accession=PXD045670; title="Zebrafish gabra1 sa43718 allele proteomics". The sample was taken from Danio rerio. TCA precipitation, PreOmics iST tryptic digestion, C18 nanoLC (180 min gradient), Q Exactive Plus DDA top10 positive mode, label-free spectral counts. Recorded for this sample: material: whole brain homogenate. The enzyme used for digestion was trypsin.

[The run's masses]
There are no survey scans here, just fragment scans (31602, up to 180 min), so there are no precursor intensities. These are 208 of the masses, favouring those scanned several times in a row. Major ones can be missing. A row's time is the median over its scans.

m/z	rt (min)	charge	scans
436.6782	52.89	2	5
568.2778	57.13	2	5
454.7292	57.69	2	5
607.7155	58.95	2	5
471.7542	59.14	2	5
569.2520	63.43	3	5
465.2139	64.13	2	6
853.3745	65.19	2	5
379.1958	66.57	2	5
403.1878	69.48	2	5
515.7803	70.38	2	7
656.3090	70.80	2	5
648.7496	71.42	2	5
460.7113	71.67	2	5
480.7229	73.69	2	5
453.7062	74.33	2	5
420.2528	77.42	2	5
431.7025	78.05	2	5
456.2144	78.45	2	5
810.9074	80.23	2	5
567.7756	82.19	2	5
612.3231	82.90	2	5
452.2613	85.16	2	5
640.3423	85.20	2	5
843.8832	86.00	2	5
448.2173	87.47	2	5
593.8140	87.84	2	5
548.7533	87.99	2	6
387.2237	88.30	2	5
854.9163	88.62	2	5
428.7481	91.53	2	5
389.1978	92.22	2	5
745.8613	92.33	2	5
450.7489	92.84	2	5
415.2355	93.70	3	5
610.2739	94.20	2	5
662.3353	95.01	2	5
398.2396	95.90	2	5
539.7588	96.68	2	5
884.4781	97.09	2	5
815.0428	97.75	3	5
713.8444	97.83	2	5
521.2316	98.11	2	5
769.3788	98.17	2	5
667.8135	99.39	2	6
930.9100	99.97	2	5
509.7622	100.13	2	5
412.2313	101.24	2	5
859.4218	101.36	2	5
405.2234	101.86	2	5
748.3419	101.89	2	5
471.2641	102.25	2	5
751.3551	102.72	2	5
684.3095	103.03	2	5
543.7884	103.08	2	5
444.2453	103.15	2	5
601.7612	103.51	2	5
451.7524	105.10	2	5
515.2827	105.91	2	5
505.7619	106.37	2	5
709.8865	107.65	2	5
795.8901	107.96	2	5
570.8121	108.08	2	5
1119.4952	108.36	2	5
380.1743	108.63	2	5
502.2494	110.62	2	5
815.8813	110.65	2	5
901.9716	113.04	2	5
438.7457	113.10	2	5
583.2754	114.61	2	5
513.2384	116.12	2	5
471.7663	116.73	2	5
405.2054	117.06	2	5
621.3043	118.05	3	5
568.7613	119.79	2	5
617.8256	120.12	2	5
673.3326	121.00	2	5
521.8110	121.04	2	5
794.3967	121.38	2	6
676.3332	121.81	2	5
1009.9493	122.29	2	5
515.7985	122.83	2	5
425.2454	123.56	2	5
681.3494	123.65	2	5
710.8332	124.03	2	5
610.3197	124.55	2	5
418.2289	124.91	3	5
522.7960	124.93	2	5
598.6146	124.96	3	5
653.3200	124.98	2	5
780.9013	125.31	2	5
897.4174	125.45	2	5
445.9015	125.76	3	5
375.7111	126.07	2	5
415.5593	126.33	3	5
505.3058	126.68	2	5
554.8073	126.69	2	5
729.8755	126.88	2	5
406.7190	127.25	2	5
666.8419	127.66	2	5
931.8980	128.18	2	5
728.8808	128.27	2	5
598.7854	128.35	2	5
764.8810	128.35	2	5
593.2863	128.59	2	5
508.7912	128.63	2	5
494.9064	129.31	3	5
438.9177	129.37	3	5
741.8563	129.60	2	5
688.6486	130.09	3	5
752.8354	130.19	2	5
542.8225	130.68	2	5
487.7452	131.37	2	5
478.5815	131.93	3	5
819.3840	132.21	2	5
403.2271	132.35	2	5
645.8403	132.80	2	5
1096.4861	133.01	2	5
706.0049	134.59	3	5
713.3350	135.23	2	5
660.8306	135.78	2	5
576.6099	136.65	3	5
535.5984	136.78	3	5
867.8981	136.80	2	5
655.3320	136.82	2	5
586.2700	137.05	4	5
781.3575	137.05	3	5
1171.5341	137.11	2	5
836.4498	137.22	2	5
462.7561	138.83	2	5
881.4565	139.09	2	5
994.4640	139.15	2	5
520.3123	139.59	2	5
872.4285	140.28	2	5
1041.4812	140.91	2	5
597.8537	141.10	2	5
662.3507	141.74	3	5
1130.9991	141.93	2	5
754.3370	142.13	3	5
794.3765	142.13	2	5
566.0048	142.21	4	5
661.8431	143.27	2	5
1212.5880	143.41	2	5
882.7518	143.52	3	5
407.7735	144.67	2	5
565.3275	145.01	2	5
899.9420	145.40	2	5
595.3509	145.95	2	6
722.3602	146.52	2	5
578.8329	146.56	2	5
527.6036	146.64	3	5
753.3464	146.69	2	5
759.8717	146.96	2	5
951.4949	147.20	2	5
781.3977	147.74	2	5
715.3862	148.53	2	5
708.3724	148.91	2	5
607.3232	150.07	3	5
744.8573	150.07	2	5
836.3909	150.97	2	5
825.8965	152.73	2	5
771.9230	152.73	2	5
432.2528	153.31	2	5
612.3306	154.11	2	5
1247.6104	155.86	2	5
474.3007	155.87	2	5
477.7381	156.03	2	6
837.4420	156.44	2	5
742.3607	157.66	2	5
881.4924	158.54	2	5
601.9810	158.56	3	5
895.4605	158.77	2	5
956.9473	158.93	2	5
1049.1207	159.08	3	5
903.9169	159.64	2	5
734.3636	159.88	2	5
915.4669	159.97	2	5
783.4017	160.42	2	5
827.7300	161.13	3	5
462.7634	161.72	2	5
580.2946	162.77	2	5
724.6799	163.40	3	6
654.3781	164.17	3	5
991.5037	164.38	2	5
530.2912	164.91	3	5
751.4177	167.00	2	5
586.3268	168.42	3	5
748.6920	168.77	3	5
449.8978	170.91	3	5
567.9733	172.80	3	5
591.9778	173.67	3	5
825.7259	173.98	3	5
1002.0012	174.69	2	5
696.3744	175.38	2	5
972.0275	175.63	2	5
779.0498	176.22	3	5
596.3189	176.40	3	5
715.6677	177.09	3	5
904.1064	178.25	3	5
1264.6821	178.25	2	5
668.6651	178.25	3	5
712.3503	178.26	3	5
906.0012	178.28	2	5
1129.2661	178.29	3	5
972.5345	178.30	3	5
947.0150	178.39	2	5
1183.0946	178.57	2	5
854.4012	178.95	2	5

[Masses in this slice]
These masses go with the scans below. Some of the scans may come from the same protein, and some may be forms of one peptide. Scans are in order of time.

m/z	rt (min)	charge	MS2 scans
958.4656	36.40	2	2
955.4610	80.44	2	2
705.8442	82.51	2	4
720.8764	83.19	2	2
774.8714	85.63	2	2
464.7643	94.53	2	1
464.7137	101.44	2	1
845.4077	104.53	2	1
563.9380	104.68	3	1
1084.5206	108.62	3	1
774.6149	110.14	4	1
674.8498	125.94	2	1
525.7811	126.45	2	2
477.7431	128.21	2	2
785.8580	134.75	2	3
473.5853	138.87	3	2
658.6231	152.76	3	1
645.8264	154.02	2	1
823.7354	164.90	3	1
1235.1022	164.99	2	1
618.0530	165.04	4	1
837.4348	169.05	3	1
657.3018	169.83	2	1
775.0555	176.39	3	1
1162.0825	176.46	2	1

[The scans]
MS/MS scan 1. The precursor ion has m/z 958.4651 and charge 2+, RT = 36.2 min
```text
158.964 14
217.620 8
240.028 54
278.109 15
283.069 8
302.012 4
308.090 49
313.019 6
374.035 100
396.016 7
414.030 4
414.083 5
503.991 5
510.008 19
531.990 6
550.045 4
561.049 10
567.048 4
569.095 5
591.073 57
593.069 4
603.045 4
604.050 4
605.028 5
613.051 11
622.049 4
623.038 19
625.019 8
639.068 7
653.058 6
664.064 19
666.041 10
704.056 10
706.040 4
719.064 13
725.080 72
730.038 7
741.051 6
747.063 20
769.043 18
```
Top hit: VSKENHC[Carbamidomethyl]GSTSGPFRPR (confidence 0.60)
Source protein: Exonuclease 1 (exo1, Q803U7), if the peptide is right
Fragment assignments: nothing assigned

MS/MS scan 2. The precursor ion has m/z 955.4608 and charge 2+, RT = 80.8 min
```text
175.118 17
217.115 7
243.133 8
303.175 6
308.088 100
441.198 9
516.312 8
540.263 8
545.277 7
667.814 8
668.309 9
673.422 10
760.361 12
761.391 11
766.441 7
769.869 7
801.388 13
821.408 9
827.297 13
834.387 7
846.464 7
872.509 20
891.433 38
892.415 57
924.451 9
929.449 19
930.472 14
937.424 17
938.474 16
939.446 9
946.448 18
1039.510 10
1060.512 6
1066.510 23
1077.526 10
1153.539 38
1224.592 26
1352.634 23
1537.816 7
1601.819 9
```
Top hit: ELESVQASHQQQNQQR (confidence 0.99)
Source protein: Sarcolemma associated protein (slmapb, Q7ZVP6)
Fragment assignments: y1 at 175.12, y2 at 303.18, y4 at 545.28, y6 at 801.39, y7 at 929.45, y8 at 1066.51, y9 at 1153.54, y10 at 1224.59, y11 at 1352.63, y13^2+ at 769.87, y14^2+ at 834.39, b2 at 243.13, y11-18^2+ at 667.81, y11-17^2+ at 668.31, b4-18 at 441.20, b5-18 at 540.26, prec-18^2+ at 946.45

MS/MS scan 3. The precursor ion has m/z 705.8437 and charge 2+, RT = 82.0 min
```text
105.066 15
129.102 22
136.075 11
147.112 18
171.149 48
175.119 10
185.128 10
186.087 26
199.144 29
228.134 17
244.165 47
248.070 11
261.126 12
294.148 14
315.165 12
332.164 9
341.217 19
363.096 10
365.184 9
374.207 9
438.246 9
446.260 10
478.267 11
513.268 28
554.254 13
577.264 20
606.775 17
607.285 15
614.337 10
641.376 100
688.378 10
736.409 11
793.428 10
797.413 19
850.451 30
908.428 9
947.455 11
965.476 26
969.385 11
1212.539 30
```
Top hit: VVSC[Carbamidomethyl]DGGGGALGHPK (confidence 0.99)
Source protein: NADH dehydrogenase [ubiquinone] iron-sulfur protein 6, mitochondrial (ndufs6, Q66I52)
Fragment assignments: y1 at 147.11, y2 at 244.17, y4 at 438.25, y8 at 736.41, y9 at 793.43, y10 at 850.45, y11 at 965.48, y13 at 1212.54, y13^2+ at 606.78, b2 at 199.14, y1-18 at 129.10, y12-18^2+ at 554.25, a2 at 171.15, internal-GGA at 186.09, internal-SC[Carbamidomethyl]D at 363.10

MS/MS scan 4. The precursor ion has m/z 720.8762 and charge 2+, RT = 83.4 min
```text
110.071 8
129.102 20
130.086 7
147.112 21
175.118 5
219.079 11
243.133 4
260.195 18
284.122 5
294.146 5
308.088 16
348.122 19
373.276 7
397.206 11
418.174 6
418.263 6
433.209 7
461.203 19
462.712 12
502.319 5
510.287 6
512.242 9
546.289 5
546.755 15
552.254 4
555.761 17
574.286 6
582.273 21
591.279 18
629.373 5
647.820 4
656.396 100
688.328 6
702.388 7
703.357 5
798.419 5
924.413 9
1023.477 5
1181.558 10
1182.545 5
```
Top hit: TAAEREHEVSALK (confidence 0.90)
Source protein: Sarcolemma associated protein (slmapb, Q7ZVP6)
Fragment assignments: y1 at 147.11, y2 at 260.20, y4 at 418.26, b8 at 924.41, b8^2+ at 462.71, b9 at 1023.48, b9^2+ at 512.24, b10^2+ at 555.76, b11 at 1181.56, b11^2+ at 591.28, b12^2+ at 647.82, y1-18 at 129.10, y1-17 at 130.09, b10-18^2+ at 546.76, b11-18^2+ at 582.27, internal-EREH at 552.25, imm H at 110.07

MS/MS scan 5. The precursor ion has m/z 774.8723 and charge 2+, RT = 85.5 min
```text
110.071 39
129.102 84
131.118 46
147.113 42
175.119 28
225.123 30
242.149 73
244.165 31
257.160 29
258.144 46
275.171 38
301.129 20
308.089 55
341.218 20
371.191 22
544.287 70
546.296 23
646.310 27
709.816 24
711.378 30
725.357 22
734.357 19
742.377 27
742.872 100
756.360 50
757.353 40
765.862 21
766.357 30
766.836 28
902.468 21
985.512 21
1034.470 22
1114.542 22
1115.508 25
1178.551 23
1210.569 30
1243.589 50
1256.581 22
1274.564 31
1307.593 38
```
Top hit: LQEEM[Oxidation]ENLRDQK (confidence 0.99)
Source protein: Sarcolemma associated protein (slmapb, Q7ZVP6)
Fragment assignments: y1 at 147.11, y2 at 275.17, y4 at 546.30, y7 at 902.47, y9 at 1178.55, y10 at 1307.59, b2 at 242.15, b3 at 371.19, b10 at 1274.56, y1-18 at 129.10, y2-18 at 257.16, y2-17 at 258.14, y9-64 at 1114.54, y10-64 at 1243.59, y11-17^2+ at 709.82, b2-17 at 225.12, b10-64 at 1210.57, prec-64^2+ at 742.87, prec-18^2+ at 765.86, prec-17^2+ at 766.36

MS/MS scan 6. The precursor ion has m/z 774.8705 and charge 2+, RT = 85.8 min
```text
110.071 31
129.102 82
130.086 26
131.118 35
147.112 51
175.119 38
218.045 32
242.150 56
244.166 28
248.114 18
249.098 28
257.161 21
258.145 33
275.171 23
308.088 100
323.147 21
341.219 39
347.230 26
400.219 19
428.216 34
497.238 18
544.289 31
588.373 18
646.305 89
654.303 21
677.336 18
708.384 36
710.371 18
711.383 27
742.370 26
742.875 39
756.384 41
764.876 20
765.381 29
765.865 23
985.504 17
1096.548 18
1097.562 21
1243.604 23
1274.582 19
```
The same precursor as scan 5 and at about the same time. Recurring here: scan 5's b2, b10, y1 and y2.
Top hit: LQEEM[Oxidation]ENLRDQK (confidence 0.90)
Source protein: Sarcolemma associated protein (slmapb, Q7ZVP6)
Fragment assignments: y1 at 147.11, y2 at 275.17, y10^2+ at 654.30, b2 at 242.15, b10 at 1274.58, y1-18 at 129.10, y1-17 at 130.09, y2-18 at 257.16, y2-17 at 258.15, y8-64 at 985.50, prec-64^2+ at 742.88, prec-18^2+ at 765.87

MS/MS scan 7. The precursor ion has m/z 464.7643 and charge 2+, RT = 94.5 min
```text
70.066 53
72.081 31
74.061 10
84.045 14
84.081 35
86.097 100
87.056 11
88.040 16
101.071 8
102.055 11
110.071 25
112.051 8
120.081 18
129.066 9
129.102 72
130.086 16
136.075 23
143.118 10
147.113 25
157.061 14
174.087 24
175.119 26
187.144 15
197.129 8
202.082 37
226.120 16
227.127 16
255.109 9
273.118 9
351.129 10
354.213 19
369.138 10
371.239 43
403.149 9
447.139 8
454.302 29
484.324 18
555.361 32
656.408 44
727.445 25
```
Top hit: NSATAIPVR (confidence 0.99)
Source protein: Nectin cell adhesion molecule 3 (pvrl2l, A0AB13A9R8)
Fragment assignments: y1 at 175.12, y3 at 371.24, y4 at 484.32, y5 at 555.36, y6 at 656.41, y7 at 727.45, b2 at 202.08, b3 at 273.12, y3-17 at 354.21, b3-18 at 255.11, a1 at 87.06, a2 at 174.09, internal-PV at 197.13, imm P at 70.07, imm V at 72.08, imm T at 74.06, imm L/I at 86.10

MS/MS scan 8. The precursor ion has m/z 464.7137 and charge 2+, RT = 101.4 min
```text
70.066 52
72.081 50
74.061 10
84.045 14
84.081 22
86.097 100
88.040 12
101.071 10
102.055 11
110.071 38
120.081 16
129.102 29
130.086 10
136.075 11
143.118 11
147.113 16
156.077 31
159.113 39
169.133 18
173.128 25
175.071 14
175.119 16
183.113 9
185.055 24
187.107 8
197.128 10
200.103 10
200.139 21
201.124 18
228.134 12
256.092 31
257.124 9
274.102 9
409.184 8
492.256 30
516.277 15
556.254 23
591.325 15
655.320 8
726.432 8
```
Top hit: DSAVFSM[Oxidation]R (confidence 0.99)
Source protein: Sarcolemma associated protein (slmapb, Q7ZVP6)
Fragment assignments: y1 at 175.12, y3 at 409.18, y4 at 556.25, y5 at 655.32, b3 at 274.10, y4-64 at 492.26, y5-64 at 591.33, b2-18 at 185.06, b3-18 at 256.09, a1 at 88.04, a2 at 175.07, imm V at 72.08, imm F at 120.08

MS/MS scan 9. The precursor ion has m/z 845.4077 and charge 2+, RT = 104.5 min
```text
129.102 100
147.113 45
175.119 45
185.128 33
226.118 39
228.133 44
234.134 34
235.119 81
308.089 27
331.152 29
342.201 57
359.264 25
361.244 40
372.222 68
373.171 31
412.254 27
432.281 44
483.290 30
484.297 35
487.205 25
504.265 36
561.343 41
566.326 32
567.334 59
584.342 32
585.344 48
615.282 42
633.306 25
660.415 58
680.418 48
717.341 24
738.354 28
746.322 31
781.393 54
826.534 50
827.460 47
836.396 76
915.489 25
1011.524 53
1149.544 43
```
Top hit: HPNEFAQLEDHPQK (confidence 0.60)
Source protein: SIN3-HDAC complex-associated factor,-like (LOC108179061, F1QLZ5), if the peptide is right
Fragment assignments: y1 at 147.11, y3 at 372.22, b2 at 235.12, y1-18 at 129.10, b3-18 at 331.15, prec-18^2+ at 836.40

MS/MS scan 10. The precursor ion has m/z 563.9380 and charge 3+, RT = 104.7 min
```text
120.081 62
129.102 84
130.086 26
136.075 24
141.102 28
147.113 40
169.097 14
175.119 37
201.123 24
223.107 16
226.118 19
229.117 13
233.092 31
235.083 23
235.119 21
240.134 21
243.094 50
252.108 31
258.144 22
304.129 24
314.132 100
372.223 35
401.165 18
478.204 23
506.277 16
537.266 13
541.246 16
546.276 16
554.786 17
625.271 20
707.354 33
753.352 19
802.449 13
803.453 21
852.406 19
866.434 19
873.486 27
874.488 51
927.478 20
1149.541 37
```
Top hit: HPNEFAQLEDHPQK (confidence 0.99)
Source protein: SIN3-HDAC complex-associated factor,-like (LOC108179061, F1QLZ5)
Fragment assignments: y1 at 147.11, y3 at 372.22, y6 at 753.35, y7 at 866.43, b2 at 235.12, b4 at 478.20, b5 at 625.27, y1-18 at 129.10, y1-17 at 130.09, y2-17 at 258.14, imm F at 120.08

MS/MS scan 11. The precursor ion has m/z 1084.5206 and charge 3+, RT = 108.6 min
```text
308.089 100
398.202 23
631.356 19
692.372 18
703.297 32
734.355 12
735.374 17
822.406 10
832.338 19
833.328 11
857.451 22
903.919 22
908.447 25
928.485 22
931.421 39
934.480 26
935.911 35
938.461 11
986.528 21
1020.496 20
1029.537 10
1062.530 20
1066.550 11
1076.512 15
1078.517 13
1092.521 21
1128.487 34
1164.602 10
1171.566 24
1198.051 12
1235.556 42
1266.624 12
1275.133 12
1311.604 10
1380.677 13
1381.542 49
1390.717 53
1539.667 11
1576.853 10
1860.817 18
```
Top hit: RSESAGDEPAQPEQGHGKPEHVAPEYPVPR (confidence 0.90)
Source protein: Actinodin2 (and2, A9JRX1)
Fragment assignments: y5 at 631.36, y7 at 857.45, y8 at 928.49, y10 at 1164.60, y12 at 1390.72, y19^2+ at 1062.53, y23^2+ at 1275.13, b7 at 703.30, b8 at 832.34, b11 at 1128.49, b15 at 1539.67, b18^2+ at 931.42, b23^2+ at 1198.05, y23-17^2+ at 1266.62, prec-18^3+ at 1078.52

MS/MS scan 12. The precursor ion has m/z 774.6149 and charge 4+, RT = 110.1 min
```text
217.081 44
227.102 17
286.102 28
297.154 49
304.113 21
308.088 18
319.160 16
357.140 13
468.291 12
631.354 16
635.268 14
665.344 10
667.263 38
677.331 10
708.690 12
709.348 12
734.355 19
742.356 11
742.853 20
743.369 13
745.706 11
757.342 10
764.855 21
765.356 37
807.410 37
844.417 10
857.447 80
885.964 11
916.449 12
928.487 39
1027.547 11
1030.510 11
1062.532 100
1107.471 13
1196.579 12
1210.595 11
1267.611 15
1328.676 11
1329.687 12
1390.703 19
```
Compared with scan 11, this peptide measures about 156.11 Da lighter. Recurring here: scan 11's y5, y7, y8, y12 and y19^2+.
Top hit: SESAGDEPAQPEQGHGKPEHVAPEYPVPR (confidence 0.90)
Source protein: Actinodin2 (and2, A9JRX1)
Fragment assignments: y4 at 468.29, y5 at 631.35, y7 at 857.45, y8 at 928.49, y9 at 1027.55, y12 at 1390.70, y19^2+ at 1062.53, y19^3+ at 708.69, y22^2+ at 1210.60, y22^3+ at 807.41, b2 at 217.08, b3 at 304.11, y6-17 at 743.37, b3-18 at 286.10, b4-18 at 357.14, internal-EP at 227.10, internal-PAQ at 297.15

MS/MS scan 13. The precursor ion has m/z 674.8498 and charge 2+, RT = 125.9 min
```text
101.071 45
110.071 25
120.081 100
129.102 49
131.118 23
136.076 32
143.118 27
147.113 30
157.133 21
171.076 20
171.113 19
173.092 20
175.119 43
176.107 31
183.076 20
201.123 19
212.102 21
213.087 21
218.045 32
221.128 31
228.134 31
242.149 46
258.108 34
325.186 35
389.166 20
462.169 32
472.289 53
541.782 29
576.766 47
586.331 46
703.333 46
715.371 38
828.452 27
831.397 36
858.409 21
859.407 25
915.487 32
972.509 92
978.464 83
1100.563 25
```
Top hit: FTQGSLENPSIR (confidence 0.99)
Source protein: Nectin cell adhesion molecule 3 (pvrl2l, A0AB13A9R8)
Fragment assignments: y1 at 175.12, y4 at 472.29, y5 at 586.33, y6 at 715.37, y7 at 828.45, y8 at 915.49, y9 at 972.51, y10 at 1100.56, y10-18^2+ at 541.78, a2 at 221.13, imm Q at 101.07, imm F at 120.08

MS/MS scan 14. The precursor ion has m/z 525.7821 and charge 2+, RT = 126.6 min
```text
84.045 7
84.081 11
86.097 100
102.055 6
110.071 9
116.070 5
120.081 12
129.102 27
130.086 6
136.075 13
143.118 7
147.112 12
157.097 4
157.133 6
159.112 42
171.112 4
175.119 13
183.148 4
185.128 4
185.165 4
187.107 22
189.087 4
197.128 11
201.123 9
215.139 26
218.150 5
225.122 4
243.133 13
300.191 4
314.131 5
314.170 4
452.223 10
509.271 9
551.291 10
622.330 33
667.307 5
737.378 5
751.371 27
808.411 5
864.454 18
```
Top hit: SVIEAVYNR (confidence 0.99)
Source protein: Protein phosphatase 1B (ppm1bb, A0A8M2B2A8)
Fragment assignments: y1 at 175.12, y3 at 452.22, y4 at 551.29, y5 at 622.33, y6 at 751.37, y7 at 864.45, b2 at 187.11, b3 at 300.19, a2 at 159.11, internal-AV-28 at 143.12, internal-AV at 171.11, internal-IE-28 at 215.14, internal-IE-18 at 225.12, internal-IE at 243.13, internal-IEA at 314.17, imm E-18 at 84.05, imm L/I at 86.10, imm E at 102.06, imm Y at 136.08

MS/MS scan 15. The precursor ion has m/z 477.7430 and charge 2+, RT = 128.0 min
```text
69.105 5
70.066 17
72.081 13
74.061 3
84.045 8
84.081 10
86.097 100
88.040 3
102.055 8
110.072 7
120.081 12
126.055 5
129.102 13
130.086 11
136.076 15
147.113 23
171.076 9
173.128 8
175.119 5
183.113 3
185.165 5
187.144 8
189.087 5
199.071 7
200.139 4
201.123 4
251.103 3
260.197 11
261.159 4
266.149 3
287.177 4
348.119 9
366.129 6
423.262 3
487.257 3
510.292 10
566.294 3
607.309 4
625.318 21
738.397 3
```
Top hit: ESIDSYIK (confidence 0.99)
Source protein: Clathrin heavy chain (cltca, A0A286YAZ4)
Fragment assignments: y1 at 147.11, y2 at 260.20, y3 at 423.26, y4 at 510.29, y5 at 625.32, y6 at 738.40, y1-18 at 129.10, y1-17 at 130.09, y5-18 at 607.31, b2-18 at 199.07, a1 at 102.06, a2 at 189.09, internal-SI-28 at 173.13, internal-SI-18 at 183.11, internal-SI at 201.12, internal-SY at 251.10, internal-DSY-18 at 348.12, internal-DSY at 366.13, imm E-18 at 84.05, imm K-17 at 84.08, imm L/I at 86.10, imm D at 88.04, imm Y at 136.08

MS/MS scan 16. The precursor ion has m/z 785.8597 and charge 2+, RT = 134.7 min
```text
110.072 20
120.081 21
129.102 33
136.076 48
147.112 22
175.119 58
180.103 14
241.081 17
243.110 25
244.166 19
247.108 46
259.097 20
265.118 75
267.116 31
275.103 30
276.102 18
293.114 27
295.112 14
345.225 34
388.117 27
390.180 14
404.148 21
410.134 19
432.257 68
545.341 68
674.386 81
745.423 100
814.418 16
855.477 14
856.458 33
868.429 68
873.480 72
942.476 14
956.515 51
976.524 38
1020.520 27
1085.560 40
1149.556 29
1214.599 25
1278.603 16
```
Top hit: EYEEM[Oxidation]QAELSGLR (confidence 0.99)
Source protein: Sarcolemma associated protein (slmapb, Q7ZVP6)
Fragment assignments: y1 at 175.12, y3 at 345.23, y4 at 432.26, y5 at 545.34, y6 at 674.39, y7 at 745.42, y8 at 873.48, y9 at 1020.52, y10 at 1149.56, y11 at 1278.60, b2 at 293.11, y8-18 at 855.48, y8-17 at 856.46, y9-64 at 956.52, y10-64 at 1085.56, y11-64 at 1214.60, b2-18 at 275.10, b3-18 at 404.15, a2 at 265.12, internal-M[Oxidation]Q at 276.10, imm Y at 136.08

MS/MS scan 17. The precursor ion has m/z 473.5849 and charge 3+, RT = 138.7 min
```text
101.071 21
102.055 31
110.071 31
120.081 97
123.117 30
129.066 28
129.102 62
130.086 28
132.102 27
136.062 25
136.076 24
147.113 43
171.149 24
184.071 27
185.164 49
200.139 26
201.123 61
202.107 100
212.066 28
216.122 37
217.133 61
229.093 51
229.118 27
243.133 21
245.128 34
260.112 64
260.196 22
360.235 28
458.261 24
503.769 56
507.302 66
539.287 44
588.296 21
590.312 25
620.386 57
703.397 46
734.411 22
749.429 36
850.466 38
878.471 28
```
Top hit: NNLAGAEELFGRK (confidence 0.99)
Source protein: Clathrin heavy chain (cltca, A0A286YAZ4)
Fragment assignments: y1 at 147.11, y3 at 360.24, y4 at 507.30, y5 at 620.39, y6 at 749.43, y7 at 878.47, y9^2+ at 503.77, y10^2+ at 539.29, b2 at 229.09, y1-18 at 129.10, y1-17 at 130.09, b2-17 at 212.07, imm E at 102.06, imm F at 120.08

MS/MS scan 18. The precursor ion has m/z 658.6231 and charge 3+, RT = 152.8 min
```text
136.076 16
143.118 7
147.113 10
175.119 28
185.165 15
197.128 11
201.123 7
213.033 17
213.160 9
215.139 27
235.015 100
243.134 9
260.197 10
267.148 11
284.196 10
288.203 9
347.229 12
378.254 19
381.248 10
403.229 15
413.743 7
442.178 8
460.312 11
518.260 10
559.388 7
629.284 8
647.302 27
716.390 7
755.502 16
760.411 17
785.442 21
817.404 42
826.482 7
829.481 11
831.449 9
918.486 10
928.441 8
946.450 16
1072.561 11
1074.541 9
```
Top hit: FFM[Oxidation]ETNNQEGIEDLDR (confidence 0.90)
Source protein: Actinodin2 (and2, A9JRX1)
Fragment assignments: y1 at 175.12, y3 at 403.23, y4 at 518.26, y5 at 647.30, y7 at 817.40, y8 at 946.45, b3 at 442.18, y5-18 at 629.28, y8-18 at 928.44, a2 at 267.15

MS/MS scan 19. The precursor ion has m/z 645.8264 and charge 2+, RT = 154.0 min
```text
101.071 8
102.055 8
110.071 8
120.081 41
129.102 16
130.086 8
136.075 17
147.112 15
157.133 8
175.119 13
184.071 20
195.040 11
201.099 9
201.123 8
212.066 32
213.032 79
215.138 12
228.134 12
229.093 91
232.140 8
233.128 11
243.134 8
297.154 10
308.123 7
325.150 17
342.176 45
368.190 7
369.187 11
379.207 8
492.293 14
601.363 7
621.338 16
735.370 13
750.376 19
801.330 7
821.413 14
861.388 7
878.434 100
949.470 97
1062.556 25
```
Relative to scan 17, the neutral mass is about 128.09 Da lighter. Recurring here: scan 17's b2. Shifted by that mass: scan 17's y3 to 232.14 (y2 here), y4 to 379.21 (y3 here), y5 to 492.29 (y4 here), y6 to 621.34 (y5 here), y7 to 750.38 (y6 here).
Top hit: NNLAGAEELFGR (confidence 0.99)
Source protein: Clathrin heavy chain (cltca, A0A286YAZ4)
Fragment assignments: y1 at 175.12, y2 at 232.14, y3 at 379.21, y4 at 492.29, y5 at 621.34, y6 at 750.38, y7 at 821.41, y8 at 878.43, y9 at 949.47, y10 at 1062.56, b2 at 229.09, b3 at 342.18, b2-17 at 212.07, b3-17 at 325.15, a2 at 201.10, internal-EL-28 at 215.14, internal-NL at 228.13, internal-EL at 243.13, imm E at 102.06, imm F at 120.08

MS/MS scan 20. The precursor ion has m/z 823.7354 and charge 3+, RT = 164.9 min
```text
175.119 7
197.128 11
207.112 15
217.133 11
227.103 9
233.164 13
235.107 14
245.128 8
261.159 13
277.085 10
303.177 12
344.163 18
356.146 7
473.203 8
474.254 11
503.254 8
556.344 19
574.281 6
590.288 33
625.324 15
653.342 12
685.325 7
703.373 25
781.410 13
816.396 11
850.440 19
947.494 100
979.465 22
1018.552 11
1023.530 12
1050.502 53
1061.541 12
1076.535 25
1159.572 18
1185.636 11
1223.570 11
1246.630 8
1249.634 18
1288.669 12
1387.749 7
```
Top hit: APLAHYYYAPVM[Oxidation]EPFLSAEQR (confidence 0.99)
Source protein: Actinodin2 (and2, A9JRX1)
Fragment assignments: y1 at 175.12, y2 at 303.18, y4 at 503.25, y5 at 590.29, y6 at 703.37, y7 at 850.44, y8 at 947.49, y8^2+ at 474.25, y9 at 1076.54, y10 at 1223.57, b6 at 653.34, b7 at 816.40, b8 at 979.47, b9 at 1050.50, b10^2+ at 574.28, b11 at 1246.63, y10-64 at 1159.57, internal-PV at 197.13, internal-YA-28 at 207.11, internal-PF-28 at 217.13, internal-EP at 227.10, internal-FL-28 at 233.16, internal-YA at 235.11, internal-PF at 245.13, internal-FL at 261.16, internal-M[Oxidation]E at 277.09, internal-PVM[Oxidation] at 344.16, internal-PVM[Oxidation]E at 473.20

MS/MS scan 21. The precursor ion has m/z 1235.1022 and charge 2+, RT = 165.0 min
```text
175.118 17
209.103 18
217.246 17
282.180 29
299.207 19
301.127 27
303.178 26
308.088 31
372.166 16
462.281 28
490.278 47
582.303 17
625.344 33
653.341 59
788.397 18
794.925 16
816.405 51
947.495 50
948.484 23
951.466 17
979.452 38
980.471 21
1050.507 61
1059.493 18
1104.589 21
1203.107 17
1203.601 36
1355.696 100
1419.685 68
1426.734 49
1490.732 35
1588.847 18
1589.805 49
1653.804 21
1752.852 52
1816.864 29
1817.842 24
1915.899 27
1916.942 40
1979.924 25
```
Same neutral mass as scan 20, in a different charge state and at about the same time. Recurring here: scan 20's b6, b7, b9, y1, y2 and y8.
Top hit: APLAHYYYAPVM[Oxidation]EPFLSAEQR (confidence 0.90)
Source protein: Actinodin2 (and2, A9JRX1)
Fragment assignments: y1 at 175.12, y2 at 303.18, y8 at 947.50, y12 at 1419.69, y13 at 1490.73, y14 at 1653.80, y15 at 1816.86, y16 at 1979.92, b3 at 282.18, b5 at 490.28, b6 at 653.34, b7 at 816.41, b9 at 1050.51, y12-64 at 1355.70, y13-64 at 1426.73, y14-64 at 1589.81, y15-64 at 1752.85, a5 at 462.28, a6 at 625.34, prec-64^2+ at 1203.11, internal-AH at 209.10, internal-HY at 301.13, internal-AHY at 372.17, internal-PLAHY at 582.30, prec-64^2+ isotope at 1203.60

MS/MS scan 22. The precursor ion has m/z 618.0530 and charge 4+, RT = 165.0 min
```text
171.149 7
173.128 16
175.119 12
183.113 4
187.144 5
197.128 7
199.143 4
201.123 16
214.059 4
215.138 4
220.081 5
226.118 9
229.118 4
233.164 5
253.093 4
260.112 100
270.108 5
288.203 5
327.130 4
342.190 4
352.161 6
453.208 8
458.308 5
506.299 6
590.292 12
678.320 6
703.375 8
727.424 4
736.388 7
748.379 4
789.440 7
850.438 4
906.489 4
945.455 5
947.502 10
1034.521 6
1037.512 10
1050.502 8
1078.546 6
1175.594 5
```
Same neutral mass as scan 20, at another charge and at about the same time. Recurring here: that scan's b9, y1, y5, y6, y7 and y8.
Top hit: APLAHYYYAPVM[Oxidation]EPFLSAEQR (confidence 0.90)
Source protein: Actinodin2 (and2, A9JRX1)
Fragment assignments: y1 at 175.12, y5 at 590.29, y6 at 703.38, y7 at 850.44, y8 at 947.50, b9 at 1050.50

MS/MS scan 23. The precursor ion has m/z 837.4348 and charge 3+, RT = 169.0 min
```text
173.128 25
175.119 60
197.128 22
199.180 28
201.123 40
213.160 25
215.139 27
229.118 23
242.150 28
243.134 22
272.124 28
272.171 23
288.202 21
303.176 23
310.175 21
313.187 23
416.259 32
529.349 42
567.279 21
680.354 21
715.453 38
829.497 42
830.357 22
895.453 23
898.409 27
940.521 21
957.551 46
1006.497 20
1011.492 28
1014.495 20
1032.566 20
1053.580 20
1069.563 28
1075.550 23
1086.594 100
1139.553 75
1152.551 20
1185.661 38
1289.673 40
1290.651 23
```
Top hit: ILNAHM[Oxidation]DSLQWVEQNSVLLQR (confidence 0.99)
Source protein: Nucleoporin 62 like isoform X1 (nup62l, A0ACD6B5A8)
Fragment assignments: y1 at 175.12, y2 at 303.18, y3 at 416.26, y4 at 529.35, y6 at 715.45, y7 at 829.50, y8 at 957.55, y9 at 1086.59, y10 at 1185.66, b8 at 898.41, b9 at 1011.49, b10 at 1139.55, y8-17 at 940.52, y9-17 at 1069.56, b10-64 at 1075.55, a2 at 199.18, internal-SL-28 at 173.13, internal-SL at 201.12, internal-VL at 213.16, internal-VE at 229.12, internal-LQ at 242.15

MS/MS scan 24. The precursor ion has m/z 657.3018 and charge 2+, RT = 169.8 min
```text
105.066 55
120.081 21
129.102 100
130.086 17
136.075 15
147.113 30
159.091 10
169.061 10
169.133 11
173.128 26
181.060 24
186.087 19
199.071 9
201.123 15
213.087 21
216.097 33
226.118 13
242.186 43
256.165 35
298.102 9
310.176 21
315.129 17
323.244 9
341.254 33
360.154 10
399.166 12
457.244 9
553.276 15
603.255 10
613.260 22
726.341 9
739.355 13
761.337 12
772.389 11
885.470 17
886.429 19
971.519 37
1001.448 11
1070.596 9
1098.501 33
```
Top hit: SQPDFWGWYK (confidence 0.99)
Source protein: Actinodin2 (and2, A9JRX1)
Fragment assignments: y1 at 147.11, y2 at 310.18, y4 at 553.28, y5 at 739.36, y6 at 886.43, y7 at 1001.45, y8 at 1098.50, b2 at 216.10, y1-18 at 129.10, y1-17 at 130.09, b2-17 at 199.07, internal-PDF at 360.15, internal-PDFWG at 603.26, imm F at 120.08, imm Y at 136.08, imm W at 159.09

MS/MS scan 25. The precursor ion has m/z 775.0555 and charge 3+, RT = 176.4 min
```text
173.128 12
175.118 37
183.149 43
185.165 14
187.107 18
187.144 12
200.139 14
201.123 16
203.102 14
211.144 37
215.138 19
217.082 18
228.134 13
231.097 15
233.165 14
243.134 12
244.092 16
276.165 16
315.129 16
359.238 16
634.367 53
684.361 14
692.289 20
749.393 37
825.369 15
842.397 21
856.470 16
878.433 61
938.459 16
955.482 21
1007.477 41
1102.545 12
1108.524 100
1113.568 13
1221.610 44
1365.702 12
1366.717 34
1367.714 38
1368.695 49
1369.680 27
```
Top hit: SVNEALNNLFITEEDFQALR (confidence 0.99)
Source protein: a variant or close relative of Clathrin heavy chain (cltca, A0A286YAZ4)
Fragment assignments: y1 at 175.12, y3 at 359.24, y5 at 634.37, y6 at 749.39, y7 at 878.43, y8 at 1007.48, y9 at 1108.52, y10 at 1221.61, b2 at 187.11, b8 at 842.40, b9 at 955.48, b10 at 1102.55, b8-17 at 825.37, b9-17 at 938.46, internal-IT-28 at 187.14, internal-LN-28 at 200.14, internal-TE-28 at 203.10, internal-IT at 215.14, internal-LN at 228.13, internal-TE at 231.10, internal-NE at 244.09, internal-NEA at 315.13

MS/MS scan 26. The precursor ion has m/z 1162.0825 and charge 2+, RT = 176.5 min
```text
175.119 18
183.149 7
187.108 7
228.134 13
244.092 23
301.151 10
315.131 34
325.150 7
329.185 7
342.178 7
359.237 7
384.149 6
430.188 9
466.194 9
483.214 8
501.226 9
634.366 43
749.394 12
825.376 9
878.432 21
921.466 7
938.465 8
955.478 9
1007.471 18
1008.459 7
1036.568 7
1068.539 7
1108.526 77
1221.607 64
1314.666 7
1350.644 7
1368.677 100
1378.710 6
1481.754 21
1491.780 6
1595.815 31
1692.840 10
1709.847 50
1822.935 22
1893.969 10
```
Same neutral mass as scan 25, at another charge and at about the same time. Shared peaks include scan 25's y1, y3, y5, y6, y7, y8, y9 and y10.
Top hit: SVNEALNNLFITEEDFQALR (confidence 0.99)
Source protein: a variant or close relative of Clathrin heavy chain (cltca, A0A286YAZ4)
Fragment assignments: y1 at 175.12, y3 at 359.24, y5 at 634.37, y6 at 749.39, y7 at 878.43, y8 at 1007.47, y9 at 1108.53, y10 at 1221.61, y11 at 1368.68, y12 at 1481.75, y13 at 1595.82, y14 at 1709.85, y15 at 1822.94, y16 at 1893.97, b2 at 187.11, b3 at 301.15, b4 at 430.19, b5 at 501.23, b9 at 955.48, y14-17 at 1692.84, b5-18 at 483.21, b8-17 at 825.38, b9-17 at 938.47, internal-LN at 228.13, internal-NE at 244.09, internal-NEA at 315.13, internal-LNN at 342.18

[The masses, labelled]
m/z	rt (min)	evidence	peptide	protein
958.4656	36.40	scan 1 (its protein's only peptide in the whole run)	VSKENHC[Carbamidomethyl]GSTSGPFRPR (uncertain)	exo1, if the peptide is right (rests on one peptide)
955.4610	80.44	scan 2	ELESVQASHQQQNQQR	slmapb
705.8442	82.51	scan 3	VVSC[Carbamidomethyl]DGGGGALGHPK	ndufs6
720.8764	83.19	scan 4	TAAEREHEVSALK	slmapb
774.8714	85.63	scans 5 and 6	LQEEM[Oxidation]ENLRDQK	slmapb
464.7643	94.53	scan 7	NSATAIPVR	pvrl2l
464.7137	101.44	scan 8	DSAVFSM[Oxidation]R	slmapb
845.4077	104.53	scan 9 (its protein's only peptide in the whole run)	HPNEFAQLEDHPQK (uncertain)	SIN3-HDAC complex-associated factor,-like (F1QLZ5), if the peptide is right (rests on one peptide)
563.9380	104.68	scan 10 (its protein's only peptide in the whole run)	HPNEFAQLEDHPQK	SIN3-HDAC complex-associated factor,-like (F1QLZ5) (rests on one peptide)
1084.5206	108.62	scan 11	RSESAGDEPAQPEQGHGKPEHVAPEYPVPR	and2
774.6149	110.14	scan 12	SESAGDEPAQPEQGHGKPEHVAPEYPVPR	and2
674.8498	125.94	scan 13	FTQGSLENPSIR	pvrl2l
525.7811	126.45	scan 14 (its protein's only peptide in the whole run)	SVIEAVYNR	ppm1bb (rests on one peptide)
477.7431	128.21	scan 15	ESIDSYIK	cltca
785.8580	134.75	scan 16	EYEEM[Oxidation]QAELSGLR	slmapb
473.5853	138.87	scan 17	NNLAGAEELFGRK	cltca
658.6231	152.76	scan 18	FFM[Oxidation]ETNNQEGIEDLDR	and2
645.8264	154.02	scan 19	NNLAGAEELFGR	cltca
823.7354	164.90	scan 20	APLAHYYYAPVM[Oxidation]EPFLSAEQR	and2
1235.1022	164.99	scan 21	APLAHYYYAPVM[Oxidation]EPFLSAEQR	and2
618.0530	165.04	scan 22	APLAHYYYAPVM[Oxidation]EPFLSAEQR	and2
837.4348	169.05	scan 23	ILNAHM[Oxidation]DSLQWVEQNSVLLQR	nup62l
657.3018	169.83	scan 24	SQPDFWGWYK	and2
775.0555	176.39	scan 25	SVNEALNNLFITEEDFQALR	a variant or close relative of cltca
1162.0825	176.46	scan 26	SVNEALNNLFITEEDFQALR	a variant or close relative of cltca

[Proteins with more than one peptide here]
- Scans 2, 4, 5, 6, 8 and 16: 5 peptides of Sarcolemma associated protein (slmapb, Q7ZVP6). These scans cover residues 90-109, 129-141, 164-179 and 305-317 of its 376 residues.
- Scans 7 and 13: 2 peptides of Nectin cell adhesion molecule 3 (pvrl2l, A0AB13A9R8). These scans cover residues 95-106 and 144-152 of its 508 residues.
- Scans 11, 12, 18, 20, 21, 22 and 24: 5 peptides of Actinodin2 (and2, A9JRX1). These scans cover residues 57-82, 190-210 and 465-494 of its 508 residues.
- Scans 15, 17, 19, 25 and 26: 4 peptides of Clathrin heavy chain (cltca, A0A286YAZ4) or of its close relatives.